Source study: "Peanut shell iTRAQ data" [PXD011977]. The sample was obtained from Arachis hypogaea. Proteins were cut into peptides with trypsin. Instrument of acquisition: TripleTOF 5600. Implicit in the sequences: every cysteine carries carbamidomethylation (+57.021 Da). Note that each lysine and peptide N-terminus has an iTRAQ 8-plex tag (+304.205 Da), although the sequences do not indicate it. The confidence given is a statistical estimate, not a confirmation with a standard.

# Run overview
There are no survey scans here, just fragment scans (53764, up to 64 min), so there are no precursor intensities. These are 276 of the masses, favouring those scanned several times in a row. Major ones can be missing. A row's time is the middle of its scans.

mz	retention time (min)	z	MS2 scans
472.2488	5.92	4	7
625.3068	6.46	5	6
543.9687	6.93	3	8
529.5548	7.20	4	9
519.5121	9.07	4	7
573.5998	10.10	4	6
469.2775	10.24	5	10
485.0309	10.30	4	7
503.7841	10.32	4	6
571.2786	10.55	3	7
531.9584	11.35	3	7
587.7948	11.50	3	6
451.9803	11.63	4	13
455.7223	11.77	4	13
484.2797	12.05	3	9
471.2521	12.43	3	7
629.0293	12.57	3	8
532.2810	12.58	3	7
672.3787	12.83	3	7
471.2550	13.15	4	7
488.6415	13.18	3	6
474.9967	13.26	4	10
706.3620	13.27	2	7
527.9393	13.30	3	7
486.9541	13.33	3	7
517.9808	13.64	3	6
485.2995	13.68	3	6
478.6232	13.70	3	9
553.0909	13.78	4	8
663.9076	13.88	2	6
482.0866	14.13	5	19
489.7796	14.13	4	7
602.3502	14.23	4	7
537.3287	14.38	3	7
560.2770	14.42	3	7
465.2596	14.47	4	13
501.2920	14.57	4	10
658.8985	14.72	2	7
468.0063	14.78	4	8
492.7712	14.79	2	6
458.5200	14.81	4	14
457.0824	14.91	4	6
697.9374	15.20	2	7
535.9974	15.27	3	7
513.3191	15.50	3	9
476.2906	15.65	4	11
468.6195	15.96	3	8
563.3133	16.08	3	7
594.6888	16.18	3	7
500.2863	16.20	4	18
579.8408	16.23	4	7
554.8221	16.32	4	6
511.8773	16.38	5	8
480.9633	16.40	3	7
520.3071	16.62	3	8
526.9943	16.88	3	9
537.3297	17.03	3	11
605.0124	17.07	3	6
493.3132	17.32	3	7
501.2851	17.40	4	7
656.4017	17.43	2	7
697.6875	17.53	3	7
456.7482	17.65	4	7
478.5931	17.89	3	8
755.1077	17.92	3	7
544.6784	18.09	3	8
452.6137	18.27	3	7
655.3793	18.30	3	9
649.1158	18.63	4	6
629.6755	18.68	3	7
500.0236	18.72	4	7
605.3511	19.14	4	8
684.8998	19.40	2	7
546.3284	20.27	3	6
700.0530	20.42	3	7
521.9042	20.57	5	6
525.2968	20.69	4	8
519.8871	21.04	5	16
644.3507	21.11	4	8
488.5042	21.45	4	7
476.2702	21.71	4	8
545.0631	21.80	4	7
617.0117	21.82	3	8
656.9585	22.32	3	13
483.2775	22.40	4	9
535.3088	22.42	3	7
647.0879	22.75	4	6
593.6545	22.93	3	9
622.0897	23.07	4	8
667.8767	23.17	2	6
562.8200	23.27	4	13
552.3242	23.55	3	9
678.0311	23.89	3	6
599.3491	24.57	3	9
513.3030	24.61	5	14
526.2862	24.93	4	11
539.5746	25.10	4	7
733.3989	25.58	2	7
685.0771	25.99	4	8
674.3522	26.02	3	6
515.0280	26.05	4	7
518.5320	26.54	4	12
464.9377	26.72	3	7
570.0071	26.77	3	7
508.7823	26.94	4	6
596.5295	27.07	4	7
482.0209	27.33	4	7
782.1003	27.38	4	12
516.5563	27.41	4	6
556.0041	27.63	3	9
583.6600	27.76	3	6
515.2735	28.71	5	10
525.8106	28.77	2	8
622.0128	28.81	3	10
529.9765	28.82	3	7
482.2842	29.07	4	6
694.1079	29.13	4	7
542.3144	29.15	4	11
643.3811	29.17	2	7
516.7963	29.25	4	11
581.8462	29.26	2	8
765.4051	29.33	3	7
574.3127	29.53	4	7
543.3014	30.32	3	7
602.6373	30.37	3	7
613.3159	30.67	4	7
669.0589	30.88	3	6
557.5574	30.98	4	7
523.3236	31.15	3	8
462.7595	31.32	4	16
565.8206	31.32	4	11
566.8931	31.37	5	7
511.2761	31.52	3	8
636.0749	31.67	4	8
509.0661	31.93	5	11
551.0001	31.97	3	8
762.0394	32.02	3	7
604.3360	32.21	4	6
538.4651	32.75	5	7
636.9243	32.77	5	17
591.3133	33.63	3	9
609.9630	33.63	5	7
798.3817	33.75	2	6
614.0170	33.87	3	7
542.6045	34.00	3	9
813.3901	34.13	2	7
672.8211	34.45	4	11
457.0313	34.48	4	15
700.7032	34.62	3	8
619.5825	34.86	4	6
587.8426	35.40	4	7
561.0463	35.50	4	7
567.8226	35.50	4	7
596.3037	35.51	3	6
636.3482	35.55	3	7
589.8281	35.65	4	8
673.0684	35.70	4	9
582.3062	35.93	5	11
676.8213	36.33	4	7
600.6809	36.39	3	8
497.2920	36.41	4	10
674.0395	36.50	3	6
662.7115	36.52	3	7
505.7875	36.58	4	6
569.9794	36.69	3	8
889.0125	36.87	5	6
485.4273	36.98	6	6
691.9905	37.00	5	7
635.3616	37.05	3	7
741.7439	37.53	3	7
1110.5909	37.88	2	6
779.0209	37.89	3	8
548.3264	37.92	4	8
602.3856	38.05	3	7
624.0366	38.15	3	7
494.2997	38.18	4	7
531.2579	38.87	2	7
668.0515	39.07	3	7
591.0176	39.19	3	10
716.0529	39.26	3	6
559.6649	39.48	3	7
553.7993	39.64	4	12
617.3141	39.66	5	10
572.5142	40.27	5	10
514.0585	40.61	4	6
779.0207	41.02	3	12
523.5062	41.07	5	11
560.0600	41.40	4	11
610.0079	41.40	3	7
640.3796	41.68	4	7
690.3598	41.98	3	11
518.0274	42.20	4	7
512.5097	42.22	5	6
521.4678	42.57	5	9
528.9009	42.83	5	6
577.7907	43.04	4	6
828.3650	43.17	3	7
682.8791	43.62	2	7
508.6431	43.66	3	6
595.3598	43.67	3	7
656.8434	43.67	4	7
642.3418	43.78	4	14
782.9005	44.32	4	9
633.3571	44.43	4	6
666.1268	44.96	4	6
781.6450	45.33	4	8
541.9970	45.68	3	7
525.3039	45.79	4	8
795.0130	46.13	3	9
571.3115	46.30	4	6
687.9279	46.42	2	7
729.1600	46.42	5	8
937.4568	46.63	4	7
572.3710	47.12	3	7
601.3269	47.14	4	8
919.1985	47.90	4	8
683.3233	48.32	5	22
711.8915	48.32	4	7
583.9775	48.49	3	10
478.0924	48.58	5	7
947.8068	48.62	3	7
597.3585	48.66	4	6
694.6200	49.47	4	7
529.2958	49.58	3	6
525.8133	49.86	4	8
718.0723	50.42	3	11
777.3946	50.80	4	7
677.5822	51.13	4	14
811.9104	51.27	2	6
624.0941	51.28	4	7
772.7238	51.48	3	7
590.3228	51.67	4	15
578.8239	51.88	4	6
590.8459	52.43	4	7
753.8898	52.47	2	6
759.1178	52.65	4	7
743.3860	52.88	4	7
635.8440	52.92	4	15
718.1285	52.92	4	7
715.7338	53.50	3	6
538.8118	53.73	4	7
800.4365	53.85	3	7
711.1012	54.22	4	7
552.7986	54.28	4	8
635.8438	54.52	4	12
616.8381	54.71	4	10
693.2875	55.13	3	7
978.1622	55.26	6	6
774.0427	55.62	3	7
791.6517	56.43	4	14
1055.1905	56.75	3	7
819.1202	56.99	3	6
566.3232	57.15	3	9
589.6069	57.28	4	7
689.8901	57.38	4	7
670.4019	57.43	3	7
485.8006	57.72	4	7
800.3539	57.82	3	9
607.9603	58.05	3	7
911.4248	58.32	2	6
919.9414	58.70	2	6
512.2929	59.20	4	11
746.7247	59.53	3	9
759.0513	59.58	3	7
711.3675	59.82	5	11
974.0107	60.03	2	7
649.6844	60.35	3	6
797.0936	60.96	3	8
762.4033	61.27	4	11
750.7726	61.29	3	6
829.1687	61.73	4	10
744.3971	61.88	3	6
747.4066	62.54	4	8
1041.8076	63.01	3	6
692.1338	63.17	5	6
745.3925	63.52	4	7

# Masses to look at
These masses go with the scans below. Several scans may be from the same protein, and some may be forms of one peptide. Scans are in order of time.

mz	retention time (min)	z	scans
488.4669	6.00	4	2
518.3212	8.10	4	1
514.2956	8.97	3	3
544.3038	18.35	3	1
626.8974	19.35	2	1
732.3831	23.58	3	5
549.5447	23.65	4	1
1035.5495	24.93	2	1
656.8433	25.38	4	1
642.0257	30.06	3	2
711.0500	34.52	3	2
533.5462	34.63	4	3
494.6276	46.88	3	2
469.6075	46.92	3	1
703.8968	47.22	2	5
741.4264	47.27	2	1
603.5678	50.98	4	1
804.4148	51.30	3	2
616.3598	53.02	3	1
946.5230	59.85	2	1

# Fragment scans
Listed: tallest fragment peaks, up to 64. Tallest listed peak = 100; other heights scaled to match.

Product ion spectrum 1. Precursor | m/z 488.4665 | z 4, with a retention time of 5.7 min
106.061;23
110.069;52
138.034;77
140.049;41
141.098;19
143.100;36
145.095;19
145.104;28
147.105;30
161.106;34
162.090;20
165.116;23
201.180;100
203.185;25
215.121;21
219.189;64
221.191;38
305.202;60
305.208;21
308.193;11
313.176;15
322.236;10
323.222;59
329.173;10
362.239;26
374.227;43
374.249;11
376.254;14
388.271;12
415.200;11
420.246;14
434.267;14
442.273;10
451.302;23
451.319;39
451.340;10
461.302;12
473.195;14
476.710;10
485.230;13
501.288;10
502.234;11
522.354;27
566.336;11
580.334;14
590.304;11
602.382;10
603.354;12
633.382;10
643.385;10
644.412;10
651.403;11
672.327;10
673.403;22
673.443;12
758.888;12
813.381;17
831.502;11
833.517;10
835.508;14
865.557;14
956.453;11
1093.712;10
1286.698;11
Peptide: unknown

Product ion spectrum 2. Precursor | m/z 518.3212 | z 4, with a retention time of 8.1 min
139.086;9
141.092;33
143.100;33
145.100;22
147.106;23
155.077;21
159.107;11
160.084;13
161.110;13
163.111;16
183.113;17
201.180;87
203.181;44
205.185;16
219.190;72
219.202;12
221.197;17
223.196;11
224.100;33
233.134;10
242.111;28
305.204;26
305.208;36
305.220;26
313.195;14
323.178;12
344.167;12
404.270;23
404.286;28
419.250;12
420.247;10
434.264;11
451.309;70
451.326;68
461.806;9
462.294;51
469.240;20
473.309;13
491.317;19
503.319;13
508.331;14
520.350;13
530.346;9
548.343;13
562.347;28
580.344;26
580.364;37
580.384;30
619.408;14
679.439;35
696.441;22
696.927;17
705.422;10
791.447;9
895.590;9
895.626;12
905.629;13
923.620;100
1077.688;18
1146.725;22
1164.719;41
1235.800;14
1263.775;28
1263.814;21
Peptide: VSKPGSVQVEK
Confidence in the match: secure, 99%
Protein: anthranilate synthase (Ahy_A09g041869, A0A445BE74)
Matched peaks: 451.326 -> y1, 580.364 -> y2, 679.439 -> y3, 404.286 -> b1, 491.317 -> b2, 923.620 -> b3, 1077.688 -> b5, 1164.719 -> b6, 1263.775 -> b7, 696.441 -> b8²⁺, 562.347 -> y2-H2O, 473.309 -> b2-H2O, 530.346 -> b5-H2O²⁺, 1146.725 -> b6-H2O, 895.626 -> a3, 1235.800 -> a7

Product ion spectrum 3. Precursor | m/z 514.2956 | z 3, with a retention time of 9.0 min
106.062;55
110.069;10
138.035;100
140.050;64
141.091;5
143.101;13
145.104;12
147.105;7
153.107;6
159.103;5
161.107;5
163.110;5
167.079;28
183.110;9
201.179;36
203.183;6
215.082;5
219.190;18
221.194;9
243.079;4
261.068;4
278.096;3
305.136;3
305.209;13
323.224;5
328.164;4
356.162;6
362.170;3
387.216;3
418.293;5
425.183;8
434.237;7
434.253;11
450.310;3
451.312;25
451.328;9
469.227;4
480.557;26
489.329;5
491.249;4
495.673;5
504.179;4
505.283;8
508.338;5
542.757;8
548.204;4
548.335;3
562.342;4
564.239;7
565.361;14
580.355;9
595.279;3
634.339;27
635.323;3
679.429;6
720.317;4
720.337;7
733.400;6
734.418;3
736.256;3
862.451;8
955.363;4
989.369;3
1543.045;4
Peptide: EAEVEVEK
Confidence in the match: probable, 90%
Protein: RCK N-terminal domain-containing protein (Ahy_A08g037452, A0A445BQU0)
Matched peaks: 451.312 -> y1, 580.355 -> y2, 679.429 -> y3, 434.253 -> b1, 505.283 -> b2, 634.339 -> b3, 733.400 -> b4, 862.451 -> b5, 562.342 -> y2-H2O, 305.209 -> tag ion

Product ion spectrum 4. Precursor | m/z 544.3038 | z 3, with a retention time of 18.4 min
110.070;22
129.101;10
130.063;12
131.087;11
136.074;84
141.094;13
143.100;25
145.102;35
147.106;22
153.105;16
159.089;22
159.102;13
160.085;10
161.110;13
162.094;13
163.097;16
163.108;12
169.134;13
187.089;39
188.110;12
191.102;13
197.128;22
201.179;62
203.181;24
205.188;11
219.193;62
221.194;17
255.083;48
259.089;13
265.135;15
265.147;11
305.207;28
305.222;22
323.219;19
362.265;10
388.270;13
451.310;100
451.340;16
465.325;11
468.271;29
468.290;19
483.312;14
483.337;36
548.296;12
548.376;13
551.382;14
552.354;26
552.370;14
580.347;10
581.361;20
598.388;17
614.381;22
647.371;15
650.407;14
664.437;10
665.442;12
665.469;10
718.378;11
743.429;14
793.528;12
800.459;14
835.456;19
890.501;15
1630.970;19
Peptide: YISYGEYK
Confidence in the match: secure, 99%
Protein: Nudix hydrolase domain-containing protein (Ahy_A04g021623, A0A445DL13)
Matched peaks: 451.310 -> y1, 614.381 -> y2, 743.429 -> y3, 800.459 -> y4, 468.271 -> b1, 581.361 -> b2, 136.074 -> Y immonium

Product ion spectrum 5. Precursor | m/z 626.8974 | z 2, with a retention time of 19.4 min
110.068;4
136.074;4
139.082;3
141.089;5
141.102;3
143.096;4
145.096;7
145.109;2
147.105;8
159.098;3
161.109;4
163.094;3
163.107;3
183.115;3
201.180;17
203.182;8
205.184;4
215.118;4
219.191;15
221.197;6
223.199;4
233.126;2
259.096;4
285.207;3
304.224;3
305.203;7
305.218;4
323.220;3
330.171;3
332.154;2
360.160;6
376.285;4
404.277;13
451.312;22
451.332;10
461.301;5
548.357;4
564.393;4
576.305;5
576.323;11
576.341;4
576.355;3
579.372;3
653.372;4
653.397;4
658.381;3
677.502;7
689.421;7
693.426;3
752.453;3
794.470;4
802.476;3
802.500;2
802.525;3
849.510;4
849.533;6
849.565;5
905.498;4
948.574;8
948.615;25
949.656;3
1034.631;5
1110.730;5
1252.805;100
Peptide: no peptide assigned

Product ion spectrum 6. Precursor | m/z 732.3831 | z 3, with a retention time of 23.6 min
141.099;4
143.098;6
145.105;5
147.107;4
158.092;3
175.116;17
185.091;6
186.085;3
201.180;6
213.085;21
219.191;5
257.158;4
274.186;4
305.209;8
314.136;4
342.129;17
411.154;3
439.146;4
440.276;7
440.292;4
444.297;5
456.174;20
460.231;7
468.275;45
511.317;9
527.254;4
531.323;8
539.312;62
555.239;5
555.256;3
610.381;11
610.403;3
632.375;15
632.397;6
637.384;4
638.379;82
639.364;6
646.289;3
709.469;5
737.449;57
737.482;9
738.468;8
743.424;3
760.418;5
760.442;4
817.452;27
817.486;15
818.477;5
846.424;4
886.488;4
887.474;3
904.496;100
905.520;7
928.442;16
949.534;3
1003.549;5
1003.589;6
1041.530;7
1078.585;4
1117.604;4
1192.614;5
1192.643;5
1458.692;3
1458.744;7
Peptide: YAVVPDENVSGQTSGLVR
Confidence in the match: secure, 99%
Protein: RCC1-like domain-containing protein (Ahy_A08g040969, A0A445C178)
Matched peaks: 175.116 -> y1, 274.186 -> y2, 444.297 -> y4, 531.323 -> y5, 632.375 -> y6, 760.442 -> y7, 817.452 -> y8, 904.496 -> y9, 1003.549 -> y10, 1117.604 -> y11, 1458.744 -> y14, 468.275 -> b1, 539.312 -> b2, 638.379 -> b3, 737.449 -> b4, 949.534 -> b6, 1078.585 -> b7, 1192.614 -> b8, 158.092 -> y1-NH3, 257.158 -> y2-NH3, 886.488 -> y9-H2O, 887.474 -> y9-NH3, 440.276 -> a1, 511.317 -> a2, 610.381 -> a3, 185.091 -> int(PD-CO), 213.085 -> int(PD), 342.129 -> int(PDE), 456.174 -> int(PDEN), 555.239 -> int(PDENV)

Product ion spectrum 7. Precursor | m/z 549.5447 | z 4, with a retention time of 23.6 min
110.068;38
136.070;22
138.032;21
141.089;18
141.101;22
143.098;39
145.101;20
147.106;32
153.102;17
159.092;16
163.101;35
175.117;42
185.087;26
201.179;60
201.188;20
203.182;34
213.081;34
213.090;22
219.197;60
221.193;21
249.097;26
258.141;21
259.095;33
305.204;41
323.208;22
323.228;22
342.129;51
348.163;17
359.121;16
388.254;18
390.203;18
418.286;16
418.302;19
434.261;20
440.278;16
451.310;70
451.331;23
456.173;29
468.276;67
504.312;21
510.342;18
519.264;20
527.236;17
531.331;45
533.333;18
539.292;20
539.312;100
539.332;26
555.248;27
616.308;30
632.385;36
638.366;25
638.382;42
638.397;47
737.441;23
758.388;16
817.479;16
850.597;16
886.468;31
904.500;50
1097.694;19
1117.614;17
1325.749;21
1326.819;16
Same neutral mass as scan 6, at another charge and at about the same time. The peaks in common include that scan's b1, b2, b3, b4, y1, y5, y9 and y11.
Peptide: YAVVPDENVSGQTSGLVR
Confidence in the match: probable, 90%
Protein: RCC1-like domain-containing protein (Ahy_A08g040969, A0A445C178)
Matched peaks: 175.117 -> y1, 531.331 -> y5, 904.500 -> y9, 1117.614 -> y11, 390.203 -> y15⁴⁺, 468.276 -> b1, 539.312 -> b2, 638.382 -> b3, 737.441 -> b4, 886.468 -> y9-H2O, 440.278 -> a1, 342.129 -> int(PDE), 359.121 -> int(DEN), 456.173 -> int(PDEN)

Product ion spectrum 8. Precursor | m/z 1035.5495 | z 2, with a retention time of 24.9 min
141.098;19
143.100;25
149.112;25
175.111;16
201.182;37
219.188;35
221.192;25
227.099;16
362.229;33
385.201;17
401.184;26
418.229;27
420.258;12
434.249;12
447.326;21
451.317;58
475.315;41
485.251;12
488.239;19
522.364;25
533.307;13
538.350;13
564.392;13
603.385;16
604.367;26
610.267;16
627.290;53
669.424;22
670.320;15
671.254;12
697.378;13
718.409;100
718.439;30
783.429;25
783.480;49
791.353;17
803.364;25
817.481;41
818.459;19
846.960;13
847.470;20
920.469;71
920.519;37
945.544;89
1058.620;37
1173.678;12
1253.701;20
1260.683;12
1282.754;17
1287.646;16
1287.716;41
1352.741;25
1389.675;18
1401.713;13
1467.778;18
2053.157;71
Peptide: GLQDVQINDNFAK
Confidence in the match: secure, 99%
Protein: SKI-interacting protein SKIP SNW domain-containing protein (Ahy_B05g074755, A0A444YZQ5)
Matched peaks: 451.317 -> y1, 522.364 -> y2, 669.424 -> y3, 783.480 -> y4, 1253.701 -> y8, 1352.741 -> y9, 1467.778 -> y10, 362.229 -> b1, 475.315 -> b2, 603.385 -> b3, 718.409 -> b4, 817.481 -> b5, 945.544 -> b6, 1058.620 -> b7, 1401.713 -> b10, 447.326 -> a2

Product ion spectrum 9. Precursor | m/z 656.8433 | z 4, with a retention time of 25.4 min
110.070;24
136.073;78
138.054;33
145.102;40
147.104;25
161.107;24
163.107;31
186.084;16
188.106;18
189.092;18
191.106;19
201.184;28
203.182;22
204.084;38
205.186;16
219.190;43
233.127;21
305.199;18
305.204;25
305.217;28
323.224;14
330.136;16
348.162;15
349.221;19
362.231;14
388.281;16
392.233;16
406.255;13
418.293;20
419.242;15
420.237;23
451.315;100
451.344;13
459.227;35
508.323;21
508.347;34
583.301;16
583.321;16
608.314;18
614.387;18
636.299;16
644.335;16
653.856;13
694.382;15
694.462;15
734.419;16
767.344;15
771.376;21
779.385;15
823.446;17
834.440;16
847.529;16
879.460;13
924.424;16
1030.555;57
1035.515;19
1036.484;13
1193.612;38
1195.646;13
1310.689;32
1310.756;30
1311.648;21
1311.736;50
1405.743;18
Peptide: TSATHDLYIVPYSEEYK
Confidence in the match: secure, 99%
Protein: Nudix hydrolase domain-containing protein (Ahy_A04g021623, A0A445DL13)
Matched peaks: 451.315 -> y1, 614.387 -> y2, 406.255 -> b1, 459.227 -> b6²⁺, 1030.555 -> b7, 1193.612 -> b8, 653.856 -> b9²⁺, 1405.743 -> b10, 694.382 -> b10-H2O²⁺, 110.070 -> H immonium

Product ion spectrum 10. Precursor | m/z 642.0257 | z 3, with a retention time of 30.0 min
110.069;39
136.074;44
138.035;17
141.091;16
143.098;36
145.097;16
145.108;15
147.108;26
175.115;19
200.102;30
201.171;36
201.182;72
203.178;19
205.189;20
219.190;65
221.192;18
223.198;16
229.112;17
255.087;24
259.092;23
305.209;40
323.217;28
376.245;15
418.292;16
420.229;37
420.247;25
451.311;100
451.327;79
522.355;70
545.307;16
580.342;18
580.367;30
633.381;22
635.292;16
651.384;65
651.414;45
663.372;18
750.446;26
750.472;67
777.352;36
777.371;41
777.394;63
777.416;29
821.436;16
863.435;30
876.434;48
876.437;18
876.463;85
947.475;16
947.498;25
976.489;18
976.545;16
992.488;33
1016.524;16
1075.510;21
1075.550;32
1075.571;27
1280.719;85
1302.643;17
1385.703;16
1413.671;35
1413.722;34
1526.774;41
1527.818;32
Peptide: N[+0.9840]GWGGVAQVVEAK
Confidence in the match: secure, 99%
Protein: Alpha/beta hydrolase fold-3 domain-containing protein (Ahy_A10g049302, A0A445B6W4)
Matched peaks: 451.311 -> y1, 522.355 -> y2, 651.414 -> y3, 750.472 -> y4, 420.247 -> b1, 777.394 -> b5, 876.463 -> b6, 947.498 -> b7, 1075.550 -> b8, 633.381 -> y3-H2O, 1385.703 -> b11-NH3

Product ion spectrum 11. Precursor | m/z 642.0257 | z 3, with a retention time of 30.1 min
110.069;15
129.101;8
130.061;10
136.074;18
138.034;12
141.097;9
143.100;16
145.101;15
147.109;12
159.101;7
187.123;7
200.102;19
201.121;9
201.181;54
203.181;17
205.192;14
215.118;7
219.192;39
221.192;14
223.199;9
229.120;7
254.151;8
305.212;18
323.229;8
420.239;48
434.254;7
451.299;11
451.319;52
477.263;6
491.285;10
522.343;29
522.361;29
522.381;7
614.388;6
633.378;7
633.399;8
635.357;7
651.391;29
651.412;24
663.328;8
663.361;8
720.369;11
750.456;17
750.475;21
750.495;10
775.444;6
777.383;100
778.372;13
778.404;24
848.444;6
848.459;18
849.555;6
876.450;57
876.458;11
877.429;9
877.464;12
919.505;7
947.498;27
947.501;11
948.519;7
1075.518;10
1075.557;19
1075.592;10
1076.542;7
Same precursor as scan 10 and at about the same time. The peaks in common include that scan's b1, b5, b6, b7, b8, y1, y2 and y4.
Peptide: N[+0.9840]GWGGVAQVVEAK
Confidence in the match: secure, 99%
Protein: Alpha/beta hydrolase fold-3 domain-containing protein (Ahy_A10g049302, A0A445B6W4)
Matched peaks: 451.319 -> y1, 522.361 -> y2, 651.391 -> y3, 750.475 -> y4, 420.239 -> b1, 477.263 -> b2, 663.328 -> b3, 720.369 -> b4, 777.383 -> b5, 876.450 -> b6, 947.498 -> b7, 1075.557 -> b8, 633.378 -> y3-H2O, 635.357 -> a3, 848.459 -> a6, 305.212 -> tag ion

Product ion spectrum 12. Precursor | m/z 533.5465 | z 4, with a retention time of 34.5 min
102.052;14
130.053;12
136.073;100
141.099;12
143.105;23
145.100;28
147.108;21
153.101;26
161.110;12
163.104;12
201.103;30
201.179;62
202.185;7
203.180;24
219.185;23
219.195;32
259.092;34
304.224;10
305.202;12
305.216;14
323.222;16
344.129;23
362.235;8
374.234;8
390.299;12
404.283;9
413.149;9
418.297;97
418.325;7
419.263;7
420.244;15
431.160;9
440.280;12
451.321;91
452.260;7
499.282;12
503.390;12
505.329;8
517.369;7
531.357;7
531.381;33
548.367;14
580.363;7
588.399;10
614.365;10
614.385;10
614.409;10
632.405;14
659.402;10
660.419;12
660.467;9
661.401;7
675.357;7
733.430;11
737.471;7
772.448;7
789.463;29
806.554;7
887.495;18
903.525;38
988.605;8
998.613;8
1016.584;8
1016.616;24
Peptide: LLEENLPMDSAYK
Confidence in the match: secure, 99%
Protein: Nudix hydrolase domain-containing protein (Ahy_A04g021623, A0A445DL13)
Matched peaks: 451.321 -> y1, 614.385 -> y2, 772.448 -> y4, 887.495 -> y5, 418.297 -> b1, 531.381 -> b2, 660.419 -> b3, 789.463 -> b4, 903.525 -> b5, 1016.584 -> b6, 390.299 -> a1, 503.390 -> a2, 344.129 -> int(PMD), 431.160 -> int(PMDS), 136.073 -> Y immonium

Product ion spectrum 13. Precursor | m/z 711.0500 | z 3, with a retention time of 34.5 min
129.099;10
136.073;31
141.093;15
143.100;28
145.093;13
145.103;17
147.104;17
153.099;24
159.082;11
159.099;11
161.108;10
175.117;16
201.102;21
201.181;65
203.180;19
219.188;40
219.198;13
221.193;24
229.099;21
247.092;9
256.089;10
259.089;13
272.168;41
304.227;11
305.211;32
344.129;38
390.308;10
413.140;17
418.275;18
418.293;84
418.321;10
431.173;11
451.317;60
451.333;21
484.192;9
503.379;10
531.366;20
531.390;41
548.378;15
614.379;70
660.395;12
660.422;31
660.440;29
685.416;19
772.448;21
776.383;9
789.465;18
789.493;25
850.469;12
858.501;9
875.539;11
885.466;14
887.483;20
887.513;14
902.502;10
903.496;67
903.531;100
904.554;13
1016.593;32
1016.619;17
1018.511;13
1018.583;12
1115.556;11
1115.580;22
Same neutral mass as scan 12, in a different charge state and at about the same time. The peaks in common include that scan's b1, b3, b4, b6, y1, y2, y4 and y5.
Peptide: LLEENLPMDSAYK
Confidence in the match: secure, 99%
Protein: Nudix hydrolase domain-containing protein (Ahy_A04g021623, A0A445DL13)
Matched peaks: 451.317 -> y1, 614.379 -> y2, 685.416 -> y3, 772.448 -> y4, 887.483 -> y5, 1018.511 -> y6, 1115.580 -> y7, 418.293 -> b1, 660.422 -> b3, 789.465 -> b4, 903.496 -> b5, 1016.593 -> b6, 503.379 -> a2, 344.129 -> int(PMD), 136.073 -> Y immonium, 305.211 -> tag ion

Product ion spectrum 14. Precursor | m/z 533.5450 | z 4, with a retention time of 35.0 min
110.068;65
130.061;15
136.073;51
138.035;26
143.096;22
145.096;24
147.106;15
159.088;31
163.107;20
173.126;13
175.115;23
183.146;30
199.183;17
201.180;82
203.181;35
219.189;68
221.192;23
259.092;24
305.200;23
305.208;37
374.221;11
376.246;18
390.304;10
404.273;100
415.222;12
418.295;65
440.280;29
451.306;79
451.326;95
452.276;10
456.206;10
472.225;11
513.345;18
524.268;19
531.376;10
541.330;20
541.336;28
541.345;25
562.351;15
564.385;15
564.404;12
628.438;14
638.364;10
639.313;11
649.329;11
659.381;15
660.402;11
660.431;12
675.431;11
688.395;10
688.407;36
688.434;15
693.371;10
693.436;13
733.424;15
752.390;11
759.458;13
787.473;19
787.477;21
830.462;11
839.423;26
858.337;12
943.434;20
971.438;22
Peptide: LLEENLPMDSAYK
Confidence in the match: uncertain, 45%
Alternative assignments: other (uncertain, 55%)
Protein: Nudix hydrolase domain-containing protein (Ahy_A04g021623, A0A445DL13), if the peptide is right
Matched peaks: 451.326 -> y1, 418.295 -> b1, 531.376 -> b2, 660.431 -> b3, 390.304 -> a1

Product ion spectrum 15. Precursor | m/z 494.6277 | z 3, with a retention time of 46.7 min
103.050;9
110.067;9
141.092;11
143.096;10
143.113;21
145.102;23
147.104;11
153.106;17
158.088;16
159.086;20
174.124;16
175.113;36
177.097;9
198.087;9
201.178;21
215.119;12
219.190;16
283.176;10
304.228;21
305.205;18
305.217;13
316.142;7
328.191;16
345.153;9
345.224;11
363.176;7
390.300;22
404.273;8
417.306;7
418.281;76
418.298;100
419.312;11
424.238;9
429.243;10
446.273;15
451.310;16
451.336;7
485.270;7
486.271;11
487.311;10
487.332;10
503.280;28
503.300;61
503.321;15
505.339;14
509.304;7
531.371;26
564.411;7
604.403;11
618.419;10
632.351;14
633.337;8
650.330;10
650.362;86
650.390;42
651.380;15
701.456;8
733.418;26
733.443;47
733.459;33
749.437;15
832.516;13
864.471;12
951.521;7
Peptide: LISDVFGTGIR
Confidence in the match: secure, 99%
Protein: Glycosyltransferase (Ahy_B09g099970, A0A444XVB2)
Matched peaks: 345.224 -> y3, 446.273 -> y4, 503.300 -> y5, 650.362 -> y6, 749.437 -> y7, 864.471 -> y8, 418.298 -> b1, 531.371 -> b2, 618.419 -> b3, 733.443 -> b4, 832.516 -> b5, 429.243 -> y4-NH3, 486.271 -> y5-NH3, 632.351 -> y6-H2O, 633.337 -> y6-NH3, 390.300 -> a1

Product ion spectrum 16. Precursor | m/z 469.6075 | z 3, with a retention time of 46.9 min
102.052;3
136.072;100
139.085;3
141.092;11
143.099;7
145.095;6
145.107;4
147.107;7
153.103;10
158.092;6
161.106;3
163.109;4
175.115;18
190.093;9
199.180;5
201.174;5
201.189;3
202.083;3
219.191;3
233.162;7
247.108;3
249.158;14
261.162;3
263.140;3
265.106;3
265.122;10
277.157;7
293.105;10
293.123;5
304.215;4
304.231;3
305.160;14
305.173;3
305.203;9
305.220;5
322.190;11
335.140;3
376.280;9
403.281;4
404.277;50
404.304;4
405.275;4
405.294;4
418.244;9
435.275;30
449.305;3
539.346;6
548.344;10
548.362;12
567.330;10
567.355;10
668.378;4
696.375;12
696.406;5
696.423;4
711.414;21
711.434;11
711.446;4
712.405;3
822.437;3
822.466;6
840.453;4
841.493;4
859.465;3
Peptide: VYEYILFR
Confidence in the match: secure, 99%
Protein: Protein decapping 5 (Ahy_B04g072343, A0A444ZN50)
Matched peaks: 322.190 -> y2, 435.275 -> y3, 548.362 -> y4, 711.414 -> y5, 840.453 -> y6, 404.277 -> b1, 567.355 -> b2, 696.375 -> b3, 859.465 -> b4, 158.092 -> y1-NH3, 305.160 -> y2-NH3, 418.244 -> y3-NH3, 822.437 -> y6-H2O, 376.280 -> a1, 539.346 -> a2

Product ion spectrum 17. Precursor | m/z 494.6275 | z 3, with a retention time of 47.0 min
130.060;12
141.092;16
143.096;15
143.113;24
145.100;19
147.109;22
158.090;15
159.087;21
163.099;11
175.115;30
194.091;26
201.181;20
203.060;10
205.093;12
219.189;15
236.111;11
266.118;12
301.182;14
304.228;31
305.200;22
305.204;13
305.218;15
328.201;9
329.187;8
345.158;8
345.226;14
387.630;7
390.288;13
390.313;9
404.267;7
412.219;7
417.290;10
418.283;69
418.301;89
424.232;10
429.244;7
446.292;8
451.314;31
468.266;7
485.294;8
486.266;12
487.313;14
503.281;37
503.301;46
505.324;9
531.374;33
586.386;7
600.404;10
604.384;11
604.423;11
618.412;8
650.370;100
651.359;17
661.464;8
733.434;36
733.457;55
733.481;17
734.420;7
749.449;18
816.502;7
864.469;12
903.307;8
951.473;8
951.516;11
Same precursor as scan 15 and at about the same time. Recurring here: that scan's b1, b2, b3, b4, y3, y5, y6 and y8.
Peptide: LISDVFGTGIR
Confidence in the match: secure, 99%
Protein: Glycosyltransferase (Ahy_B09g099970, A0A444XVB2)
Matched peaks: 345.226 -> y3, 503.301 -> y5, 650.370 -> y6, 864.469 -> y8, 951.473 -> y9, 418.301 -> b1, 531.374 -> b2, 618.412 -> b3, 733.434 -> b4, 158.090 -> y1-NH3, 328.201 -> y3-NH3, 429.244 -> y4-NH3, 486.266 -> y5-NH3, 600.404 -> b3-H2O

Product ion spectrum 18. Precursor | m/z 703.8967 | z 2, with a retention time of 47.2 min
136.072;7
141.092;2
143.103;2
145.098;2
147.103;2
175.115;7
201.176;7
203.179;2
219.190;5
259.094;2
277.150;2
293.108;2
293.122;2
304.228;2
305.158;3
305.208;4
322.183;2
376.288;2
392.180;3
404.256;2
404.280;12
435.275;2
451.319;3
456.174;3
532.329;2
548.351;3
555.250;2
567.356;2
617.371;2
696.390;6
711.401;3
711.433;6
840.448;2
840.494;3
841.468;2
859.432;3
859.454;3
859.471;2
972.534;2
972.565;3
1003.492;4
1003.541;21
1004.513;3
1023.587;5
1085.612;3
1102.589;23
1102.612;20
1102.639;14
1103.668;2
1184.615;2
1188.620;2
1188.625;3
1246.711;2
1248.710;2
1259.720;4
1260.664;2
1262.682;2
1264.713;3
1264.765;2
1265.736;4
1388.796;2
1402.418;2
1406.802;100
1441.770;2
The same neutral mass as scan 16, in a different charge state and at about the same time. Shared peaks include that scan's b1, b3, b4, y2, y3, y4 and y6.
Peptide: VYEYILFR
Confidence in the match: secure, 99%
Protein: Protein decapping 5 (Ahy_B04g072343, A0A444ZN50)
Matched peaks: 322.183 -> y2, 435.275 -> y3, 548.351 -> y4, 711.433 -> y5, 840.448 -> y6, 1003.541 -> y7, 404.280 -> b1, 696.390 -> b3, 859.454 -> b4, 972.534 -> b5, 1085.612 -> b6, 305.158 -> y2-NH3, 376.288 -> a1, 1406.802 -> precursor

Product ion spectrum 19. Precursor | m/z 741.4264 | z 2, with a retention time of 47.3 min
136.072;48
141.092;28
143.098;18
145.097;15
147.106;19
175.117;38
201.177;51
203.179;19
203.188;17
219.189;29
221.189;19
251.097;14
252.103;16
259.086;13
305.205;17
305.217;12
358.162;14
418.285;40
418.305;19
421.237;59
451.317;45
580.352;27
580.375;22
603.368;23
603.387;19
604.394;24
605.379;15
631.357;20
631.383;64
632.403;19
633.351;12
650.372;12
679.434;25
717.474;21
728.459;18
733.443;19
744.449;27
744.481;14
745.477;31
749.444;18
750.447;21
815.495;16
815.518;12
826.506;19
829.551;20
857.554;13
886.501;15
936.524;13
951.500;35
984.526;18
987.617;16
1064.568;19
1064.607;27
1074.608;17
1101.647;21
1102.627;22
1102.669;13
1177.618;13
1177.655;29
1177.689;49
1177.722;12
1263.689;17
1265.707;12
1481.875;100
The same neutral mass as scan 17, at another charge and at about the same time. The peaks in common include that scan's b1, b4 and y6.
Peptide: LISDVFGTGIR
Confidence in the match: probable, 90%
Protein: Glycosyltransferase (Ahy_B09g099970, A0A444XVB2)
Matched peaks: 175.117 -> y1, 650.372 -> y6, 749.444 -> y7, 951.500 -> y9, 1064.568 -> y10, 418.305 -> b1, 733.443 -> b4, 633.351 -> y6-NH3, 1481.875 -> precursor, 305.217 -> tag ion

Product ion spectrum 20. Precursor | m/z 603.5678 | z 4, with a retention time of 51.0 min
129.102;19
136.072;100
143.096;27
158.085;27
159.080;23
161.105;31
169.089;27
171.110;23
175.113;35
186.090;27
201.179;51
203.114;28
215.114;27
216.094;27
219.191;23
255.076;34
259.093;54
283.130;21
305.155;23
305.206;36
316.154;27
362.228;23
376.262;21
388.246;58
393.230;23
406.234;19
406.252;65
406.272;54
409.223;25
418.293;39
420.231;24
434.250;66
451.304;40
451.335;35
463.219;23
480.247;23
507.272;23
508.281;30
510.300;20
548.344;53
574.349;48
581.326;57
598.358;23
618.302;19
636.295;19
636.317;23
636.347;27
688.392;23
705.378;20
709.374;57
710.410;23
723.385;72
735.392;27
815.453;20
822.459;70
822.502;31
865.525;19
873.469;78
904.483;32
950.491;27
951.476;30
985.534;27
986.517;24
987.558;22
Peptide: TPANQGIFSIQSQVENAFR
Confidence in the match: probable, 90%
Protein: aspartate--tRNA ligase (Ahy_A06g030553, A0A445CWQ9)
Matched peaks: 393.230 -> y3, 507.272 -> y4, 636.317 -> y5, 735.392 -> y6, 406.252 -> b1, 574.349 -> b3, 688.392 -> b4, 873.469 -> b6, 305.155 -> y2-NH3, 618.302 -> y5-H2O

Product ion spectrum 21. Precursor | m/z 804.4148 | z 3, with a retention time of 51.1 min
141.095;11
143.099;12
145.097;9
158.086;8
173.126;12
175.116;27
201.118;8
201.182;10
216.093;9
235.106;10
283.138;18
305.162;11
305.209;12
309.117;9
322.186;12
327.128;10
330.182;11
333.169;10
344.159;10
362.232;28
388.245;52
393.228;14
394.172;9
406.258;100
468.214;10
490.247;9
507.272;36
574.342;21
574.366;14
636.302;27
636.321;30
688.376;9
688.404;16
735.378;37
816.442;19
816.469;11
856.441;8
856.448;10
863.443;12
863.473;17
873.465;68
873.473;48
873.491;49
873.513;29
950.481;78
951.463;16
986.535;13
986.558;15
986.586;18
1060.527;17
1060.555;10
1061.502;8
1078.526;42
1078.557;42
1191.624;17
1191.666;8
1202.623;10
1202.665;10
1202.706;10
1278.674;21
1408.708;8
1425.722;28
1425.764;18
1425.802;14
Same neutral mass as scan 20, at another charge and at about the same time. The peaks in common include scan 20's b1, b3, b4, b6, y3, y4, y5 and y6.
Peptide: TPANQGIFSIQSQVENAFR
Confidence in the match: secure, 99%
Protein: aspartate--tRNA ligase (Ahy_A06g030553, A0A445CWQ9)
Matched peaks: 175.116 -> y1, 322.186 -> y2, 393.228 -> y3, 507.272 -> y4, 636.302 -> y5, 735.378 -> y6, 863.443 -> y7, 950.481 -> y8, 1078.526 -> y9, 1191.624 -> y10, 1425.722 -> y12, 406.258 -> b1, 574.342 -> b3, 688.404 -> b4, 816.442 -> b5, 873.473 -> b6, 986.558 -> b7, 305.162 -> y2-NH3, 490.247 -> y4-NH3, 1060.527 -> y9-H2O, 1061.502 -> y9-NH3, 1408.708 -> y12-NH3, 856.448 -> b6-NH3, 1202.665 -> b9-H2O, 235.106 -> int(FS), 283.138 -> int(PAN), 344.159 -> int(QSQ)

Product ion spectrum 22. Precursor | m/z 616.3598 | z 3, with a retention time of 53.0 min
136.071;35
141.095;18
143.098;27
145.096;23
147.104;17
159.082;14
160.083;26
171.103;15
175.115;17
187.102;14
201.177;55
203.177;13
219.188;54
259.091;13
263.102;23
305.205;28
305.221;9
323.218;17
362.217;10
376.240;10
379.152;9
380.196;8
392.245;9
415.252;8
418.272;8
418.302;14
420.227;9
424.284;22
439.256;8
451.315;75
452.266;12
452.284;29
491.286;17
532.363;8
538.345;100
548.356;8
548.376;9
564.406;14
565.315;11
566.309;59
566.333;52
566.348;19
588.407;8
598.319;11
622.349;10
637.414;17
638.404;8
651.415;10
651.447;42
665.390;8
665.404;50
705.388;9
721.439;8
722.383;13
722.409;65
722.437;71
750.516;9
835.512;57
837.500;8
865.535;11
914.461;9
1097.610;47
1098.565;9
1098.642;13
Peptide: FNVGIFDVLSK
Confidence in the match: secure, 99%
Protein: AAA+ ATPase domain-containing protein (Ahy_B03g064520, A0A444ZZQ0)
Matched peaks: 451.315 -> y1, 538.345 -> y2, 651.447 -> y3, 750.516 -> y4, 865.535 -> y5, 452.284 -> b1, 566.333 -> b2, 665.390 -> b3, 722.409 -> b4, 835.512 -> b5, 1097.610 -> b7, 705.388 -> b4-NH3, 424.284 -> a1, 637.414 -> a3

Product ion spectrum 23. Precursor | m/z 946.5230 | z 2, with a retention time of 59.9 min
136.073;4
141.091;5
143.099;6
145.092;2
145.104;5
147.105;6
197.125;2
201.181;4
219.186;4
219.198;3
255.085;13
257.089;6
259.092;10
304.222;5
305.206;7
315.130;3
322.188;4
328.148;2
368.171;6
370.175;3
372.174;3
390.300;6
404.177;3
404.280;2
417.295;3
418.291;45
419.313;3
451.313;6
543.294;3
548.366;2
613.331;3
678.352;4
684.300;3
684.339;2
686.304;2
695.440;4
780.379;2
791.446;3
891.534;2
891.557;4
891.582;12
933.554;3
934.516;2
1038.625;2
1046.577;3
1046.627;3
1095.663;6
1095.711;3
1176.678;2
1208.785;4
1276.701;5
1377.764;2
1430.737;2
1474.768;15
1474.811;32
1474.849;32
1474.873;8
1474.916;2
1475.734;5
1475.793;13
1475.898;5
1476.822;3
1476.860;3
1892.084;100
Peptide: LPTTEIAAIINEFR
Confidence in the match: probable, 90%
Protein: RCK N-terminal domain-containing protein (Ahy_A08g037452, A0A445BQU0)
Matched peaks: 322.188 -> y2, 678.352 -> y5, 791.446 -> y6, 1276.701 -> y11, 1377.764 -> y12, 1474.811 -> y13, 418.291 -> b1, 390.300 -> a1, 1892.084 -> precursor

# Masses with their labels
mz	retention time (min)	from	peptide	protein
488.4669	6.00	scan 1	unknown	-
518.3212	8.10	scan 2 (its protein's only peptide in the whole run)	VSKPGSVQVEK	anthranilate synthase (A0A445BE74) (rests on one peptide)
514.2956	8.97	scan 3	EAEVEVEK	RCK N-terminal domain-containing protein (A0A445BQU0)
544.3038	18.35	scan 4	YISYGEYK	Nudix hydrolase domain-containing protein (A0A445DL13)
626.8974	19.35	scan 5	unknown	-
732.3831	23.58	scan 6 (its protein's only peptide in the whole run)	YAVVPDENVSGQTSGLVR	RCC1-like domain-containing protein (A0A445C178) (rests on one peptide)
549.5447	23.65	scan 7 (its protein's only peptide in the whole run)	YAVVPDENVSGQTSGLVR	RCC1-like domain-containing protein (A0A445C178) (rests on one peptide)
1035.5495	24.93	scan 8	GLQDVQINDNFAK	SKI-interacting protein SKIP SNW domain-containing protein (A0A444YZQ5)
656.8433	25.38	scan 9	TSATHDLYIVPYSEEYK	Nudix hydrolase domain-containing protein (A0A445DL13)
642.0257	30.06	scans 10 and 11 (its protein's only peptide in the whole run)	N[+0.9840]GWGGVAQVVEAK	Alpha/beta hydrolase fold-3 domain-containing protein (A0A445B6W4) (rests on one peptide)
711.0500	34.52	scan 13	LLEENLPMDSAYK	Nudix hydrolase domain-containing protein (A0A445DL13)
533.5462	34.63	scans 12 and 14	LLEENLPMDSAYK	Nudix hydrolase domain-containing protein (A0A445DL13)
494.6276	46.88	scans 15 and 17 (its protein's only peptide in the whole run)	LISDVFGTGIR	Glycosyltransferase (A0A444XVB2) (rests on one peptide)
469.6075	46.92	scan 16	VYEYILFR	Protein decapping 5 (A0A444ZN50)
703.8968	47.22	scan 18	VYEYILFR	Protein decapping 5 (A0A444ZN50)
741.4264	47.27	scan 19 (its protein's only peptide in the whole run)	LISDVFGTGIR	Glycosyltransferase (A0A444XVB2) (rests on one peptide)
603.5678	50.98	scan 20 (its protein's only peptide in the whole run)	TPANQGIFSIQSQVENAFR	aspartate--tRNA ligase (A0A445CWQ9) (rests on one peptide)
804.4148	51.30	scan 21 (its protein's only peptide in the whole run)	TPANQGIFSIQSQVENAFR	aspartate--tRNA ligase (A0A445CWQ9) (rests on one peptide)
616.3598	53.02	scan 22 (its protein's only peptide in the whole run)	FNVGIFDVLSK	AAA+ ATPase domain-containing protein (A0A444ZZQ0) (rests on one peptide)
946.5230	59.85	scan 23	LPTTEIAAIINEFR	RCK N-terminal domain-containing protein (A0A445BQU0)

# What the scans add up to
- Scans 3 and 23: 2 peptides of RCK N-terminal domain-containing protein (Ahy_A08g037452, A0A445BQU0). These scans cover residues 485-492 and 1177-1190 of its 1241 residues.
- Scans 4, 9, 12 and 13: 3 peptides of Nudix hydrolase domain-containing protein (Ahy_A04g021623, A0A445DL13). These scans cover residues 160-167, 386-402 and 499-511 of its 798 residues. Scan 14 may belong here too.